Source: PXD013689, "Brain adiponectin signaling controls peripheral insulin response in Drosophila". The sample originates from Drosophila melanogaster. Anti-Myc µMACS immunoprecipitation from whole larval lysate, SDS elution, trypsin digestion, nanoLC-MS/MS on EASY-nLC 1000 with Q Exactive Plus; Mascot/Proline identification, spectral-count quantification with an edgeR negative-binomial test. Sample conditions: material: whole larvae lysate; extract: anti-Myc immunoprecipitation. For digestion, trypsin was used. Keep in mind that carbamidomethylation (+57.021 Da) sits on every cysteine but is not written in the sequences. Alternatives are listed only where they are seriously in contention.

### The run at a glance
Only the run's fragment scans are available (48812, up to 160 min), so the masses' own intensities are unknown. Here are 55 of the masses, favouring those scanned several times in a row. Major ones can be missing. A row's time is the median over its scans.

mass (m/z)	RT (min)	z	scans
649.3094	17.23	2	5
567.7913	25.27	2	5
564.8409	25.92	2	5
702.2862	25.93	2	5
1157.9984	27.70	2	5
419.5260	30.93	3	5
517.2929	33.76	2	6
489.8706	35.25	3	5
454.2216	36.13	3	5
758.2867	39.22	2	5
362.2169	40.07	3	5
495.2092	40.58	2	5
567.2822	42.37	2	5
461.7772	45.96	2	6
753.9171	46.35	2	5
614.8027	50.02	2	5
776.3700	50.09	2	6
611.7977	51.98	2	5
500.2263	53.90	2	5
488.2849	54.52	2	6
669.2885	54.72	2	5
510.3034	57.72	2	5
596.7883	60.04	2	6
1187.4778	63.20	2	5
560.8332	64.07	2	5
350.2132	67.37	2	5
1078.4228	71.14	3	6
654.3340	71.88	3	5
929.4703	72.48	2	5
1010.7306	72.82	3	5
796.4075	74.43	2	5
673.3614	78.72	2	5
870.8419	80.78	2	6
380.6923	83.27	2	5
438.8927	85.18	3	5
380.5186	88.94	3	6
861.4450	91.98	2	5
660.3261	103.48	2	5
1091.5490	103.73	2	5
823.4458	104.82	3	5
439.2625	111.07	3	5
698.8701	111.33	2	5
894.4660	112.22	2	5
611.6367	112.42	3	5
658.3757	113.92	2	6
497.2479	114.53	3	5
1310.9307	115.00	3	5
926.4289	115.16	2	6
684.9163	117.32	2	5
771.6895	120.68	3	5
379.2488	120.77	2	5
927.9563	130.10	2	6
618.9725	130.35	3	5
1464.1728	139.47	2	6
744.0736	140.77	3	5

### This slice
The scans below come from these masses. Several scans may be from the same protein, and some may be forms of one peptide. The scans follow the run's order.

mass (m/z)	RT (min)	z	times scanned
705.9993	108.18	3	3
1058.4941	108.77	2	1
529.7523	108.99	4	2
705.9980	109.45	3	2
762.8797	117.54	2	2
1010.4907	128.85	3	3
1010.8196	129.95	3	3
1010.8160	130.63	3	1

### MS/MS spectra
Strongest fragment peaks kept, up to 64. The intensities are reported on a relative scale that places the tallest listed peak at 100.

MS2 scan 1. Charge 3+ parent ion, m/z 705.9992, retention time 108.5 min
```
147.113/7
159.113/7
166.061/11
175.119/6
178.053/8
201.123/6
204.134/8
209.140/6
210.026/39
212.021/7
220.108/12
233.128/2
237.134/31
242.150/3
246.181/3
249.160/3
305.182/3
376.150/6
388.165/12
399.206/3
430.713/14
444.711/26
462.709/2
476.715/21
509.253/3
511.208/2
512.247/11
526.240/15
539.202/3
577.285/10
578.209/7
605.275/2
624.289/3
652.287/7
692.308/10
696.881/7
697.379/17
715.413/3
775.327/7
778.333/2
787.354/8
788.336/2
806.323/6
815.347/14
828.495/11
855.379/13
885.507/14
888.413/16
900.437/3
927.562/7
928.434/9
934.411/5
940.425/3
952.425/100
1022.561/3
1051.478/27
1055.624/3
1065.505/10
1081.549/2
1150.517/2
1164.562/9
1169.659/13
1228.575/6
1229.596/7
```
Suggested sequence: VHPSHGCLYIPYDSDEVK (99%)
Annotation:
```
147.113/7 <y1>
159.113/7 <unknown>
166.061/11 <unknown>
175.119/6 <unknown>
178.053/8 <unknown>
201.123/6 <unknown>
204.134/8 <unknown>
209.140/6 <a2>
210.026/39 <unknown>
212.021/7 <unknown>
220.108/12 <unknown>
233.128/2 <unknown>
237.134/31 <b2>
242.150/3 <unknown>
246.181/3 <y2>
249.160/3 <unknown>
305.182/3 <unknown>
376.150/6 <int(PYD)>
388.165/12 <b7++>
399.206/3 <unknown>
430.713/14 <unknown>
444.711/26 <b8++>
462.709/2 <unknown>
476.715/21 <y8++>
509.253/3 <unknown>
511.208/2 <unknown>
512.247/11 <unknown>
526.240/15 <b9++>
539.202/3 <int(PSHGC)>
577.285/10 <y5>
578.209/7 <int(PYDSD)>
605.275/2 <unknown>
624.289/3 <unknown>
652.287/7 <int(PSHGCL)>
692.308/10 <y6>
696.881/7 <unknown>
697.379/17 <unknown>
715.413/3 <unknown>
775.327/7 <b7>
778.333/2 <unknown>
787.354/8 <unknown>
788.336/2 <unknown>
806.323/6 <unknown>
815.347/14 <unknown>
828.495/11 <unknown>
855.379/13 <y7>
885.507/14 <unknown>
888.413/16 <b8>
900.437/3 <unknown>
927.562/7 <unknown>
928.434/9 <unknown>
934.411/5 <y8-H2O>
940.425/3 <y16++>
952.425/100 <y8>
1022.561/3 <unknown>
1051.478/27 <b9>
1055.624/3 <unknown>
1065.505/10 <y9>
1081.549/2 <unknown>
1150.517/2 <unknown>
1164.562/9 <b10>
1169.659/13 <unknown>
1228.575/6 <y10>
1229.596/7 <unknown>
```

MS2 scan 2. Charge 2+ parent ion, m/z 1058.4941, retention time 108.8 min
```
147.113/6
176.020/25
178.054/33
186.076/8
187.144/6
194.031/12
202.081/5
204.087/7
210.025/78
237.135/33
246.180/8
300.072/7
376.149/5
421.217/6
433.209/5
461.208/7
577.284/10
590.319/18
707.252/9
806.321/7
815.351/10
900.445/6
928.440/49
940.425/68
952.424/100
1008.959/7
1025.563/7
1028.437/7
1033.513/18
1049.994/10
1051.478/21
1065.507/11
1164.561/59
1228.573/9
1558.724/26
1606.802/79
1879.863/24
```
Same neutral mass as scan 1, at another charge and at about the same time. The peaks in common include that scan's b10, y1, y2, y5, y8, y9, y10 and y16++.
Suggested sequence: VHPSHGCLYIPYDSDEVK (99%)
Annotation:
```
147.113/6 <y1>
176.020/25 <unknown>
178.054/33 <unknown>
186.076/8 <unknown>
187.144/6 <unknown>
194.031/12 <unknown>
202.081/5 <unknown>
204.087/7 <unknown>
210.025/78 <unknown>
237.135/33 <b2>
246.180/8 <y2>
300.072/7 <unknown>
376.149/5 <int(PYD)>
421.217/6 <b4>
433.209/5 <unknown>
461.208/7 <unknown>
577.284/10 <y5>
590.319/18 <unknown>
707.252/9 <int(PYDSDE)>
806.321/7 <unknown>
815.351/10 <unknown>
900.445/6 <unknown>
928.440/49 <unknown>
940.425/68 <y16++>
952.424/100 <y8>
1008.959/7 <y17++>
1025.563/7 <unknown>
1028.437/7 <unknown>
1033.513/18 <unknown>
1049.994/10 <unknown>
1051.478/21 <b9>
1065.507/11 <y9>
1164.561/59 <b10>
1228.573/9 <y10>
1558.724/26 <y13>
1606.802/79 <unknown>
1879.863/24 <y16>
```

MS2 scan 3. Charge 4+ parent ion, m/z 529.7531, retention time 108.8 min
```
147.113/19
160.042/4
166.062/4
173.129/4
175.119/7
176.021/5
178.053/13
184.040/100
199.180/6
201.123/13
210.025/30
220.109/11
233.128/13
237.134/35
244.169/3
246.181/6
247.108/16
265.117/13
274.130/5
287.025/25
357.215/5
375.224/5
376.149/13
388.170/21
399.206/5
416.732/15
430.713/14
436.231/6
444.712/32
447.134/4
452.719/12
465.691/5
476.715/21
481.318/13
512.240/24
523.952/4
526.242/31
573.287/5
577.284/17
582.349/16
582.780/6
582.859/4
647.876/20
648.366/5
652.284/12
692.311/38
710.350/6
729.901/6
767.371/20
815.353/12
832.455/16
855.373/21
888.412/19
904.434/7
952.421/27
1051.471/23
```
The same neutral mass as scan 1, in a different charge state and at about the same time. The peaks in common include that scan's b9++, y1, y2, y5, y6, y7, y8 and y8++.
Suggested sequence: VHPSHGCLYIPYDSDEVK (99%)
Annotation:
```
147.113/19 <y1>
160.042/4 <unknown>
166.062/4 <unknown>
173.129/4 <unknown>
175.119/7 <unknown>
176.021/5 <unknown>
178.053/13 <unknown>
184.040/100 <unknown>
199.180/6 <unknown>
201.123/13 <unknown>
210.025/30 <unknown>
220.109/11 <unknown>
233.128/13 <unknown>
237.134/35 <b2>
244.169/3 <unknown>
246.181/6 <y2>
247.108/16 <unknown>
265.117/13 <unknown>
274.130/5 <unknown>
287.025/25 <unknown>
357.215/5 <y3-H2O>
375.224/5 <y3>
376.149/13 <int(PYD)>
388.170/21 <b7++>
399.206/5 <unknown>
416.732/15 <unknown>
430.713/14 <unknown>
436.231/6 <unknown>
444.712/32 <b8++>
447.134/4 <int(DSDE)>
452.719/12 <unknown>
465.691/5 <unknown>
476.715/21 <y8++>
481.318/13 <unknown>
512.240/24 <unknown>
523.952/4 <unknown>
526.242/31 <b9++>
573.287/5 <unknown>
577.284/17 <y5>
582.349/16 <unknown>
582.780/6 <b10++>
582.859/4 <unknown>
647.876/20 <unknown>
648.366/5 <unknown>
652.284/12 <int(PSHGCL)>
692.311/38 <y6>
710.350/6 <unknown>
729.901/6 <unknown>
767.371/20 <unknown>
815.353/12 <unknown>
832.455/16 <unknown>
855.373/21 <y7>
888.412/19 <b8>
904.434/7 <unknown>
952.421/27 <y8>
1051.471/23 <b9>
```

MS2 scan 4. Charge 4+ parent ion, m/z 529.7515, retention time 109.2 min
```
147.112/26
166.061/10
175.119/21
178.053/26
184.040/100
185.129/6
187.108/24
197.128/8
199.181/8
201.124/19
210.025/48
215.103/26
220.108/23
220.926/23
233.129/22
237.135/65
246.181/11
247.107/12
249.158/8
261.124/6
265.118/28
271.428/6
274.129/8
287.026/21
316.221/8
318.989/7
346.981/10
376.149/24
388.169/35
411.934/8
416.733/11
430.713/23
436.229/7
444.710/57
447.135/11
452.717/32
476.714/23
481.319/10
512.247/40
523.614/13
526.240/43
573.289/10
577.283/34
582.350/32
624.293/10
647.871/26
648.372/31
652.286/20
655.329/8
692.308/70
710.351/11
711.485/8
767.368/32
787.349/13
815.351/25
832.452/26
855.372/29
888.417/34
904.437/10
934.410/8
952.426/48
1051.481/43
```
The same neutral mass as scan 1, in a different charge state. Shared peaks include scan 1's b9++, y1, y2, y5, y6, y7, y8 and y8++.
Suggested sequence: VHPSHGCLYIPYDSDEVK (99%)
Annotation:
```
147.112/26 <y1>
166.061/10 <unknown>
175.119/21 <unknown>
178.053/26 <unknown>
184.040/100 <unknown>
185.129/6 <unknown>
187.108/24 <unknown>
197.128/8 <unknown>
199.181/8 <unknown>
201.124/19 <unknown>
210.025/48 <unknown>
215.103/26 <unknown>
220.108/23 <unknown>
220.926/23 <unknown>
233.129/22 <unknown>
237.135/65 <b2>
246.181/11 <y2>
247.107/12 <unknown>
249.158/8 <unknown>
261.124/6 <unknown>
265.118/28 <unknown>
271.428/6 <unknown>
274.129/8 <unknown>
287.026/21 <unknown>
316.221/8 <unknown>
318.989/7 <unknown>
346.981/10 <unknown>
376.149/24 <int(PYD)>
388.169/35 <b7++>
411.934/8 <unknown>
416.733/11 <unknown>
430.713/23 <unknown>
436.229/7 <unknown>
444.710/57 <b8++>
447.135/11 <int(DSDE)>
452.717/32 <unknown>
476.714/23 <y8++>
481.319/10 <unknown>
512.247/40 <unknown>
523.614/13 <unknown>
526.240/43 <b9++>
573.289/10 <unknown>
577.283/34 <y5>
582.350/32 <unknown>
624.293/10 <unknown>
647.871/26 <unknown>
648.372/31 <unknown>
652.286/20 <int(PSHGCL)>
655.329/8 <unknown>
692.308/70 <y6>
710.351/11 <unknown>
711.485/8 <unknown>
767.368/32 <unknown>
787.349/13 <unknown>
815.351/25 <unknown>
832.452/26 <unknown>
855.372/29 <y7>
888.417/34 <b8>
904.437/10 <unknown>
934.410/8 <y8-H2O>
952.426/48 <y8>
1051.481/43 <b9>
```

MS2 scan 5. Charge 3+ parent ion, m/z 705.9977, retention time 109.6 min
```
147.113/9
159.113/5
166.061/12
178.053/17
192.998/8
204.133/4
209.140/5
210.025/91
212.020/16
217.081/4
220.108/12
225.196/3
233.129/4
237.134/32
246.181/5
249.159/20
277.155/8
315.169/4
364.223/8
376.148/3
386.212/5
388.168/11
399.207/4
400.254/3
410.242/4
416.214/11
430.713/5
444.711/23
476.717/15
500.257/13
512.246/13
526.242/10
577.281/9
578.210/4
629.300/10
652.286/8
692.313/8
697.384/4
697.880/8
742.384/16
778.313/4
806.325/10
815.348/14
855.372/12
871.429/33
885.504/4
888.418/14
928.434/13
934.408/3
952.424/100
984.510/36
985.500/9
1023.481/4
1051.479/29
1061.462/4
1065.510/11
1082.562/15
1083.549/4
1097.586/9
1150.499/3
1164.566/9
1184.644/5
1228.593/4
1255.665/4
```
Same neutral mass as scan 2, at another charge. Recurring here: that scan's b2, b9, b10, y1, y2, y5, y8 and y9.
Suggested sequence: VHPSHGCLYIPYDSDEVK (99%)
Annotation:
```
147.113/9 <y1>
159.113/5 <unknown>
166.061/12 <unknown>
178.053/17 <unknown>
192.998/8 <unknown>
204.133/4 <unknown>
209.140/5 <a2>
210.025/91 <unknown>
212.020/16 <unknown>
217.081/4 <unknown>
220.108/12 <unknown>
225.196/3 <unknown>
233.129/4 <unknown>
237.134/32 <b2>
246.181/5 <y2>
249.159/20 <unknown>
277.155/8 <unknown>
315.169/4 <unknown>
364.223/8 <unknown>
376.148/3 <int(PYD)>
386.212/5 <unknown>
388.168/11 <b7++>
399.207/4 <unknown>
400.254/3 <unknown>
410.242/4 <unknown>
416.214/11 <unknown>
430.713/5 <unknown>
444.711/23 <b8++>
476.717/15 <y8++>
500.257/13 <unknown>
512.246/13 <unknown>
526.242/10 <b9++>
577.281/9 <y5>
578.210/4 <int(PYDSD)>
629.300/10 <unknown>
652.286/8 <int(PSHGCL)>
692.313/8 <y6>
697.384/4 <unknown>
697.880/8 <unknown>
742.384/16 <unknown>
778.313/4 <unknown>
806.325/10 <unknown>
815.348/14 <unknown>
855.372/12 <y7>
871.429/33 <unknown>
885.504/4 <unknown>
888.418/14 <b8>
928.434/13 <unknown>
934.408/3 <y8-H2O>
952.424/100 <y8>
984.510/36 <unknown>
985.500/9 <unknown>
1023.481/4 <a9>
1051.479/29 <b9>
1061.462/4 <unknown>
1065.510/11 <y9>
1082.562/15 <unknown>
1083.549/4 <unknown>
1097.586/9 <unknown>
1150.499/3 <unknown>
1164.566/9 <b10>
1184.644/5 <unknown>
1228.593/4 <unknown>
1255.665/4 <unknown>
```

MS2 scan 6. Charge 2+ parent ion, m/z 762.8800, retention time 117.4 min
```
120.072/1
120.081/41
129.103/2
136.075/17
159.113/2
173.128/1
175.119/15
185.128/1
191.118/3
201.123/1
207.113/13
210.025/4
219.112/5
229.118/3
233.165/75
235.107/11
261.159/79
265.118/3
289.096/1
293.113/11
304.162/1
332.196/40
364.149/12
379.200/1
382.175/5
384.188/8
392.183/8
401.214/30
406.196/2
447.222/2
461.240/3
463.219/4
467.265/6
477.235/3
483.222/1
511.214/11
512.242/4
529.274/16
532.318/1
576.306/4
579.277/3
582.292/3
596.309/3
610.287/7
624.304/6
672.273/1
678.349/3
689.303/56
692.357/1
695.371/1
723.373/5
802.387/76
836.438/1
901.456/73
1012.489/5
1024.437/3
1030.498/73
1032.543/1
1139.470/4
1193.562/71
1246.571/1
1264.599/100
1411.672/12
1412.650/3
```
Suggested sequence: IFAYEVLCQPER (99%)
Annotation:
```
120.072/1 <unknown>
120.081/41 <imm(F)>
129.103/2 <unknown>
136.075/17 <imm(Y)>
159.113/2 <unknown>
173.128/1 <unknown>
175.119/15 <y1>
185.128/1 <unknown>
191.118/3 <int(FA-CO)>
201.123/1 <int(EV-CO)>
207.113/13 <int(AY-CO)>
210.025/4 <unknown>
219.112/5 <int(FA)>
229.118/3 <int(EV)>
233.165/75 <a2>
235.107/11 <int(AY)>
261.159/79 <b2>
265.118/3 <int(YE-CO)>
289.096/1 <int(CQ)>
293.113/11 <int(YE)>
304.162/1 <y2>
332.196/40 <b3>
364.149/12 <int(AYE)>
379.200/1 <unknown>
382.175/5 <int(FAY)>
384.188/8 <y3-NH3>
392.183/8 <int(YEV)>
401.214/30 <y3>
406.196/2 <unknown>
447.222/2 <unknown>
461.240/3 <unknown>
463.219/4 <int(AYEV)>
467.265/6 <unknown>
477.235/3 <unknown>
483.222/1 <unknown>
511.214/11 <unknown>
512.242/4 <y4-NH3>
529.274/16 <y4>
532.318/1 <unknown>
576.306/4 <unknown>
579.277/3 <unknown>
582.292/3 <unknown>
596.309/3 <a5>
610.287/7 <unknown>
624.304/6 <b5>
672.273/1 <y5-NH3>
678.349/3 <unknown>
689.303/56 <y5>
692.357/1 <unknown>
695.371/1 <a6>
723.373/5 <b6>
802.387/76 <y6>
836.438/1 <unknown>
901.456/73 <y7>
1012.489/5 <y8-H2O>
1024.437/3 <unknown>
1030.498/73 <y8>
1032.543/1 <unknown>
1139.470/4 <unknown>
1193.562/71 <y9>
1246.571/1 <unknown>
1264.599/100 <y10>
1411.672/12 <y11>
1412.650/3 <unknown>
```

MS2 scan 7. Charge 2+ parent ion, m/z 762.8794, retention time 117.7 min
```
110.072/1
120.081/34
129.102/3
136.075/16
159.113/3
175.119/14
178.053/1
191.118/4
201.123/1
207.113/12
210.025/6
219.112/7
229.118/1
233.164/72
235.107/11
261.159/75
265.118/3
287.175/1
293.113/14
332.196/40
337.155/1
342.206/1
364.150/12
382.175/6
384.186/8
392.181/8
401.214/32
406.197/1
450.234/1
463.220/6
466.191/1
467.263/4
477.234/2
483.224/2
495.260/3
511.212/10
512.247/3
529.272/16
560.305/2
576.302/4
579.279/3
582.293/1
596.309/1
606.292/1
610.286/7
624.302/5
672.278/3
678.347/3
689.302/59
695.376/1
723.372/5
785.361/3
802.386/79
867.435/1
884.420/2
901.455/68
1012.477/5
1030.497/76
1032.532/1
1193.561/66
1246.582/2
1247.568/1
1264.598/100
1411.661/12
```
The same precursor as scan 6 and at about the same time. Shared peaks include that scan's y4, y5, y6, y7, y8, y9, y10 and y11.
Suggested sequence: IFAYEVLCQPER (99%)
Annotation:
```
110.072/1 <unknown>
120.081/34 <imm(F)>
129.102/3 <unknown>
136.075/16 <imm(Y)>
159.113/3 <unknown>
175.119/14 <y1>
178.053/1 <unknown>
191.118/4 <int(FA-CO)>
201.123/1 <int(EV-CO)>
207.113/12 <int(AY-CO)>
210.025/6 <unknown>
219.112/7 <int(FA)>
229.118/1 <int(EV)>
233.164/72 <a2>
235.107/11 <int(AY)>
261.159/75 <b2>
265.118/3 <int(YE-CO)>
287.175/1 <unknown>
293.113/14 <int(YE)>
332.196/40 <b3>
337.155/1 <unknown>
342.206/1 <unknown>
364.150/12 <int(AYE)>
382.175/6 <int(FAY)>
384.186/8 <y3-NH3>
392.181/8 <int(YEV)>
401.214/32 <y3>
406.197/1 <unknown>
450.234/1 <unknown>
463.220/6 <int(AYEV)>
466.191/1 <unknown>
467.263/4 <a4>
477.234/2 <unknown>
483.224/2 <unknown>
495.260/3 <b4>
511.212/10 <unknown>
512.247/3 <y4-NH3>
529.272/16 <y4>
560.305/2 <unknown>
576.302/4 <unknown>
579.279/3 <unknown>
582.293/1 <unknown>
596.309/1 <a5>
606.292/1 <b5-H2O>
610.286/7 <unknown>
624.302/5 <b5>
672.278/3 <y5-NH3>
678.347/3 <unknown>
689.302/59 <y5>
695.376/1 <a6>
723.372/5 <b6>
785.361/3 <y6-NH3>
802.386/79 <y6>
867.435/1 <unknown>
884.420/2 <y7-NH3>
901.455/68 <y7>
1012.477/5 <unknown>
1030.497/76 <y8>
1032.532/1 <unknown>
1193.561/66 <y9>
1246.582/2 <y10-H2O>
1247.568/1 <y10-NH3>
1264.598/100 <y10>
1411.661/12 <y11>
```

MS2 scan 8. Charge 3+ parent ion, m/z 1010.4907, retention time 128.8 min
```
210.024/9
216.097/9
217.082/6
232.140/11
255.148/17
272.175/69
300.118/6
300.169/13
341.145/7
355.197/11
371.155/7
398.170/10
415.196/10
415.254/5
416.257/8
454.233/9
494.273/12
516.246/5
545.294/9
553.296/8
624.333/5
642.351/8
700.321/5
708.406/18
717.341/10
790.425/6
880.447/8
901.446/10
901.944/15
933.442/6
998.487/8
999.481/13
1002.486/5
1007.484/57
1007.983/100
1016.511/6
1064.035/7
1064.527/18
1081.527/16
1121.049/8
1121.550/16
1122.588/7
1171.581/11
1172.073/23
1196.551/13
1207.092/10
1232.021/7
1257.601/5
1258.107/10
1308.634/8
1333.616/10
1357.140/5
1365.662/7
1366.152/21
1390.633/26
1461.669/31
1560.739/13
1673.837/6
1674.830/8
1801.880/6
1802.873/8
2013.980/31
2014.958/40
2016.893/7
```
Suggested sequence: WIDTTATNIPDGALVAGHDSNGDTIYVGR (99%)
Annotation:
```
210.024/9 <unknown>
216.097/9 <int(TN)>
217.082/6 <int(DT)>
232.140/11 <y2>
255.148/17 <unknown>
272.175/69 <a2>
300.118/6 <unknown>
300.169/13 <b2>
341.145/7 <int(PDGA)>
355.197/11 <unknown>
371.155/7 <unknown>
398.170/10 <unknown>
415.196/10 <b3>
415.254/5 <unknown>
416.257/8 <unknown>
454.233/9 <int(PDGAL)>
494.273/12 <y4>
516.246/5 <b4>
545.294/9 <unknown>
553.296/8 <int(PDGALV)>
624.333/5 <unknown>
642.351/8 <unknown>
700.321/5 <unknown>
708.406/18 <y6>
717.341/10 <unknown>
790.425/6 <unknown>
880.447/8 <y8>
901.446/10 <y18++>
901.944/15 <y18++ isotope>
933.442/6 <unknown>
998.487/8 <b9-H2O>
999.481/13 <b9-NH3>
1002.486/5 <unknown>
1007.484/57 <y20++>
1007.983/100 <y20++ isotope>
1016.511/6 <b9>
1064.035/7 <y21++>
1064.527/18 <unknown>
1081.527/16 <y10>
1121.049/8 <y22++>
1121.550/16 <y22++ isotope>
1122.588/7 <unknown>
1171.581/11 <y23++>
1172.073/23 <y23++ isotope>
1196.551/13 <y11>
1207.092/10 <y24++>
1232.021/7 <unknown>
1257.601/5 <y25++>
1258.107/10 <y25++ isotope>
1308.634/8 <unknown>
1333.616/10 <y12>
1357.140/5 <y27-NH3++>
1365.662/7 <y27++>
1366.152/21 <unknown>
1390.633/26 <y13>
1461.669/31 <y14>
1560.739/13 <y15>
1673.837/6 <y16>
1674.830/8 <y16 isotope>
1801.880/6 <y18>
1802.873/8 <y18 isotope>
2013.980/31 <y20>
2014.958/40 <unknown>
2016.893/7 <unknown>
```

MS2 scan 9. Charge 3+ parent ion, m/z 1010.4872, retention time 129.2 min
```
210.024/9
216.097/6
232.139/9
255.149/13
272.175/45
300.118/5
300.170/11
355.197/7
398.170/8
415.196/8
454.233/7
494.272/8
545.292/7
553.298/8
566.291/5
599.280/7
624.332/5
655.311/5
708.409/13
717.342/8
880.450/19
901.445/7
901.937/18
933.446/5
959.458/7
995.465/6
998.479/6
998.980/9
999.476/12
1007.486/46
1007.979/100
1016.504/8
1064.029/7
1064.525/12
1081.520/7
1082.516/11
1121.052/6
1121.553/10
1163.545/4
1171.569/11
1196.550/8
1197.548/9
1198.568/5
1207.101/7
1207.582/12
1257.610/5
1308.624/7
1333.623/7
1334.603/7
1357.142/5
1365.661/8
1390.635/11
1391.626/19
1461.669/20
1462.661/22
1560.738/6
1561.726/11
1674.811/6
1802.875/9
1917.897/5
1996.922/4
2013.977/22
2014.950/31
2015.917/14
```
The same precursor as scan 8 and at about the same time. Recurring here: that scan's y20, y20++, y21++, y22++, y23++, y24++, y25++ and y27++.
Suggested sequence: WIDTTATNIPDGALVAGHDSNGDTIYVGR (99%)
Annotation:
```
210.024/9 <unknown>
216.097/6 <int(TN)>
232.139/9 <y2>
255.149/13 <unknown>
272.175/45 <a2>
300.118/5 <unknown>
300.170/11 <b2>
355.197/7 <unknown>
398.170/8 <unknown>
415.196/8 <b3>
454.233/7 <int(PDGAL)>
494.272/8 <y4>
545.292/7 <unknown>
553.298/8 <int(PDGALV)>
566.291/5 <unknown>
599.280/7 <b5-H2O>
624.332/5 <unknown>
655.311/5 <unknown>
708.409/13 <y6>
717.342/8 <unknown>
880.450/19 <y8>
901.445/7 <y18++>
901.937/18 <unknown>
933.446/5 <unknown>
959.458/7 <unknown>
995.465/6 <unknown>
998.479/6 <b9-H2O>
998.980/9 <y20-NH3++>
999.476/12 <b9-NH3>
1007.486/46 <y20++>
1007.979/100 <unknown>
1016.504/8 <b9>
1064.029/7 <y21++>
1064.525/12 <y21++ isotope>
1081.520/7 <y10>
1082.516/11 <unknown>
1121.052/6 <y22++>
1121.553/10 <y22++ isotope>
1163.545/4 <unknown>
1171.569/11 <y23++>
1196.550/8 <y11>
1197.548/9 <y11 isotope>
1198.568/5 <y24-NH3++>
1207.101/7 <y24++>
1207.582/12 <unknown>
1257.610/5 <y25++>
1308.624/7 <unknown>
1333.623/7 <y12>
1334.603/7 <unknown>
1357.142/5 <y27-NH3++>
1365.661/8 <y27++>
1390.635/11 <y13>
1391.626/19 <unknown>
1461.669/20 <y14>
1462.661/22 <y14 isotope>
1560.738/6 <y15>
1561.726/11 <unknown>
1674.811/6 <unknown>
1802.875/9 <unknown>
1917.897/5 <unknown>
1996.922/4 <y20-NH3>
2013.977/22 <y20>
2014.950/31 <unknown>
2015.917/14 <unknown>
```

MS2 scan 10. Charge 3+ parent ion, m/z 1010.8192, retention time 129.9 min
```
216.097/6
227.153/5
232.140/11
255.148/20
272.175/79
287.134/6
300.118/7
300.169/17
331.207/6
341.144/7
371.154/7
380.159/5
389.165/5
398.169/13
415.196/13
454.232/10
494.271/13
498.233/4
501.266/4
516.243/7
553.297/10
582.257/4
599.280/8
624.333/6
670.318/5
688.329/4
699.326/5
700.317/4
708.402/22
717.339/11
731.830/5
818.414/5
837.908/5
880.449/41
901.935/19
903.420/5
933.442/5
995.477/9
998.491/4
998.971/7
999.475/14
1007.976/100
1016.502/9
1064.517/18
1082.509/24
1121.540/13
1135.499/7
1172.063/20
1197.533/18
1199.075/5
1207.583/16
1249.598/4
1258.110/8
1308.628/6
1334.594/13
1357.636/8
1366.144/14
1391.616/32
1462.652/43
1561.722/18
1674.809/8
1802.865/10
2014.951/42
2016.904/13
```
Compared with scan 8, the neutral mass is about 0.99 Da heavier. Shared peaks include that scan's b2, b3, b4, b9, y2, y4, y6 and y8. Shifted by that mass: scan 8's y10 to 1082.509, y11 to 1197.533, y12 to 1334.594, y13 to 1391.616, y14 to 1462.652.
Suggested sequence: WIDTTATNIPDGALVAGHDSN[+0.9840]GDTIYVGR (99%)
Annotation:
```
216.097/6 <int(TN)>
227.153/5 <unknown>
232.140/11 <y2>
255.148/20 <unknown>
272.175/79 <a2>
287.134/6 <int(ATN)>
300.118/7 <unknown>
300.169/17 <b2>
331.207/6 <y3>
341.144/7 <int(PDGA)>
371.154/7 <unknown>
380.159/5 <unknown>
389.165/5 <int(DTTA)>
398.169/13 <unknown>
415.196/13 <b3>
454.232/10 <int(PDGAL)>
494.271/13 <y4>
498.233/4 <b4-H2O>
501.266/4 <unknown>
516.243/7 <b4>
553.297/10 <int(PDGALV)>
582.257/4 <unknown>
599.280/8 <unknown>
624.333/6 <unknown>
670.318/5 <b6-H2O>
688.329/4 <b6>
699.326/5 <unknown>
700.317/4 <unknown>
708.402/22 <y6>
717.339/11 <unknown>
731.830/5 <y14++>
818.414/5 <unknown>
837.908/5 <y16++>
880.449/41 <y8>
901.935/19 <y18++>
903.420/5 <b8>
933.442/5 <unknown>
995.477/9 <y9>
998.491/4 <b9-H2O>
998.971/7 <y20-H2O++>
999.475/14 <b9-NH3>
1007.976/100 <y20++>
1016.502/9 <b9>
1064.517/18 <y21++>
1082.509/24 <y10>
1121.540/13 <y22++>
1135.499/7 <unknown>
1172.063/20 <y23++>
1197.533/18 <y11>
1199.075/5 <y24-NH3++>
1207.583/16 <y24++>
1249.598/4 <y25-NH3++>
1258.110/8 <y25++>
1308.628/6 <y26++>
1334.594/13 <y12>
1357.636/8 <y27-NH3++>
1366.144/14 <y27++>
1391.616/32 <y13>
1462.652/43 <y14>
1561.722/18 <y15>
1674.809/8 <y16>
1802.865/10 <y18>
2014.951/42 <y20>
2016.904/13 <unknown>
```

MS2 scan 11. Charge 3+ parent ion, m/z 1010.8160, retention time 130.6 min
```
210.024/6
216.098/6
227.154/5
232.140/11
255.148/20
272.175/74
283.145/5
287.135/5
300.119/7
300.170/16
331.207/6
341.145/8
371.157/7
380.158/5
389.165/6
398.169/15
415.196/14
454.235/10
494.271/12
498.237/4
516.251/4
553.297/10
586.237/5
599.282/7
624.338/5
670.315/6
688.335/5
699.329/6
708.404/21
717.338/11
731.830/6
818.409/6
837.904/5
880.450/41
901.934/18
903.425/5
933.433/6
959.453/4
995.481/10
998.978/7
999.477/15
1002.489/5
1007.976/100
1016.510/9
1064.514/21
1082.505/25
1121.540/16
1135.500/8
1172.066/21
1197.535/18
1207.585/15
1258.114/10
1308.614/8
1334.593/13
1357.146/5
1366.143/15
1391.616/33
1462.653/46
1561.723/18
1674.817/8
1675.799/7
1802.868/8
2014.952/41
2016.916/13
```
The same precursor as scan 10. Recurring here: scan 10's y20++, y21++, y22++, y23++, y24++, y25++, y26++ and y27++.
Suggested sequence: WIDTTATNIPDGALVAGHDSN[+0.9840]GDTIYVGR (99%)
Annotation:
```
210.024/6 <unknown>
216.098/6 <int(TN)>
227.154/5 <unknown>
232.140/11 <y2>
255.148/20 <unknown>
272.175/74 <a2>
283.145/5 <unknown>
287.135/5 <int(ATN)>
300.119/7 <unknown>
300.170/16 <b2>
331.207/6 <y3>
341.145/8 <int(PDGA)>
371.157/7 <unknown>
380.158/5 <unknown>
389.165/6 <int(DTTA)>
398.169/15 <unknown>
415.196/14 <b3>
454.235/10 <unknown>
494.271/12 <y4>
498.237/4 <y9++>
516.251/4 <b4>
553.297/10 <int(PDGALV)>
586.237/5 <unknown>
599.282/7 <y11++>
624.338/5 <unknown>
670.315/6 <b6-H2O>
688.335/5 <b6>
699.329/6 <unknown>
708.404/21 <y6>
717.338/11 <unknown>
731.830/6 <y14++>
818.409/6 <unknown>
837.904/5 <y16++>
880.450/41 <y8>
901.934/18 <y18++>
903.425/5 <b8>
933.433/6 <unknown>
959.453/4 <y19++>
995.481/10 <y9>
998.978/7 <y20-H2O++>
999.477/15 <b9-NH3>
1002.489/5 <unknown>
1007.976/100 <y20++>
1016.510/9 <b9>
1064.514/21 <y21++>
1082.505/25 <y10>
1121.540/16 <y22++>
1135.500/8 <unknown>
1172.066/21 <y23++>
1197.535/18 <y11>
1207.585/15 <y24++>
1258.114/10 <y25++>
1308.614/8 <y26++>
1334.593/13 <y12>
1357.146/5 <y27-H2O++>
1366.143/15 <y27++>
1391.616/33 <y13>
1462.653/46 <y14>
1561.723/18 <y15>
1674.817/8 <y16>
1675.799/7 <unknown>
1802.868/8 <y18>
2014.952/41 <y20>
2016.916/13 <unknown>
```

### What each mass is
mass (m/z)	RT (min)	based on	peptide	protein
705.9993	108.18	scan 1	VHPSHGCLYIPYDSDEVK	LP03183p (D9PTS0)
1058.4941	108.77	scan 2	VHPSHGCLYIPYDSDEVK	LP03183p (D9PTS0)
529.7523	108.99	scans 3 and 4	VHPSHGCLYIPYDSDEVK	LP03183p (D9PTS0)
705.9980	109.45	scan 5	VHPSHGCLYIPYDSDEVK	LP03183p (D9PTS0)
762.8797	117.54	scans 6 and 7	IFAYEVLCQPER	LP03183p (D9PTS0)
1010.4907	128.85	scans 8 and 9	WIDTTATNIPDGALVAGHDSNGDTIYVGR	LP03183p (D9PTS0)
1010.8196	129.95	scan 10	WIDTTATNIPDGALVAGHDSN[+0.9840]GDTIYVGR	LP03183p (D9PTS0)
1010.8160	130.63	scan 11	WIDTTATNIPDGALVAGHDSN[+0.9840]GDTIYVGR	LP03183p (D9PTS0)

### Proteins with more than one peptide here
- Scans 1, 2, 3, 4, 5, 6, 7, 8, 9, 10 and 11: 3 peptides of LP03183p (CG32633-RA, D9PTS0). These scans cover residues 122-180 of its 290 residues.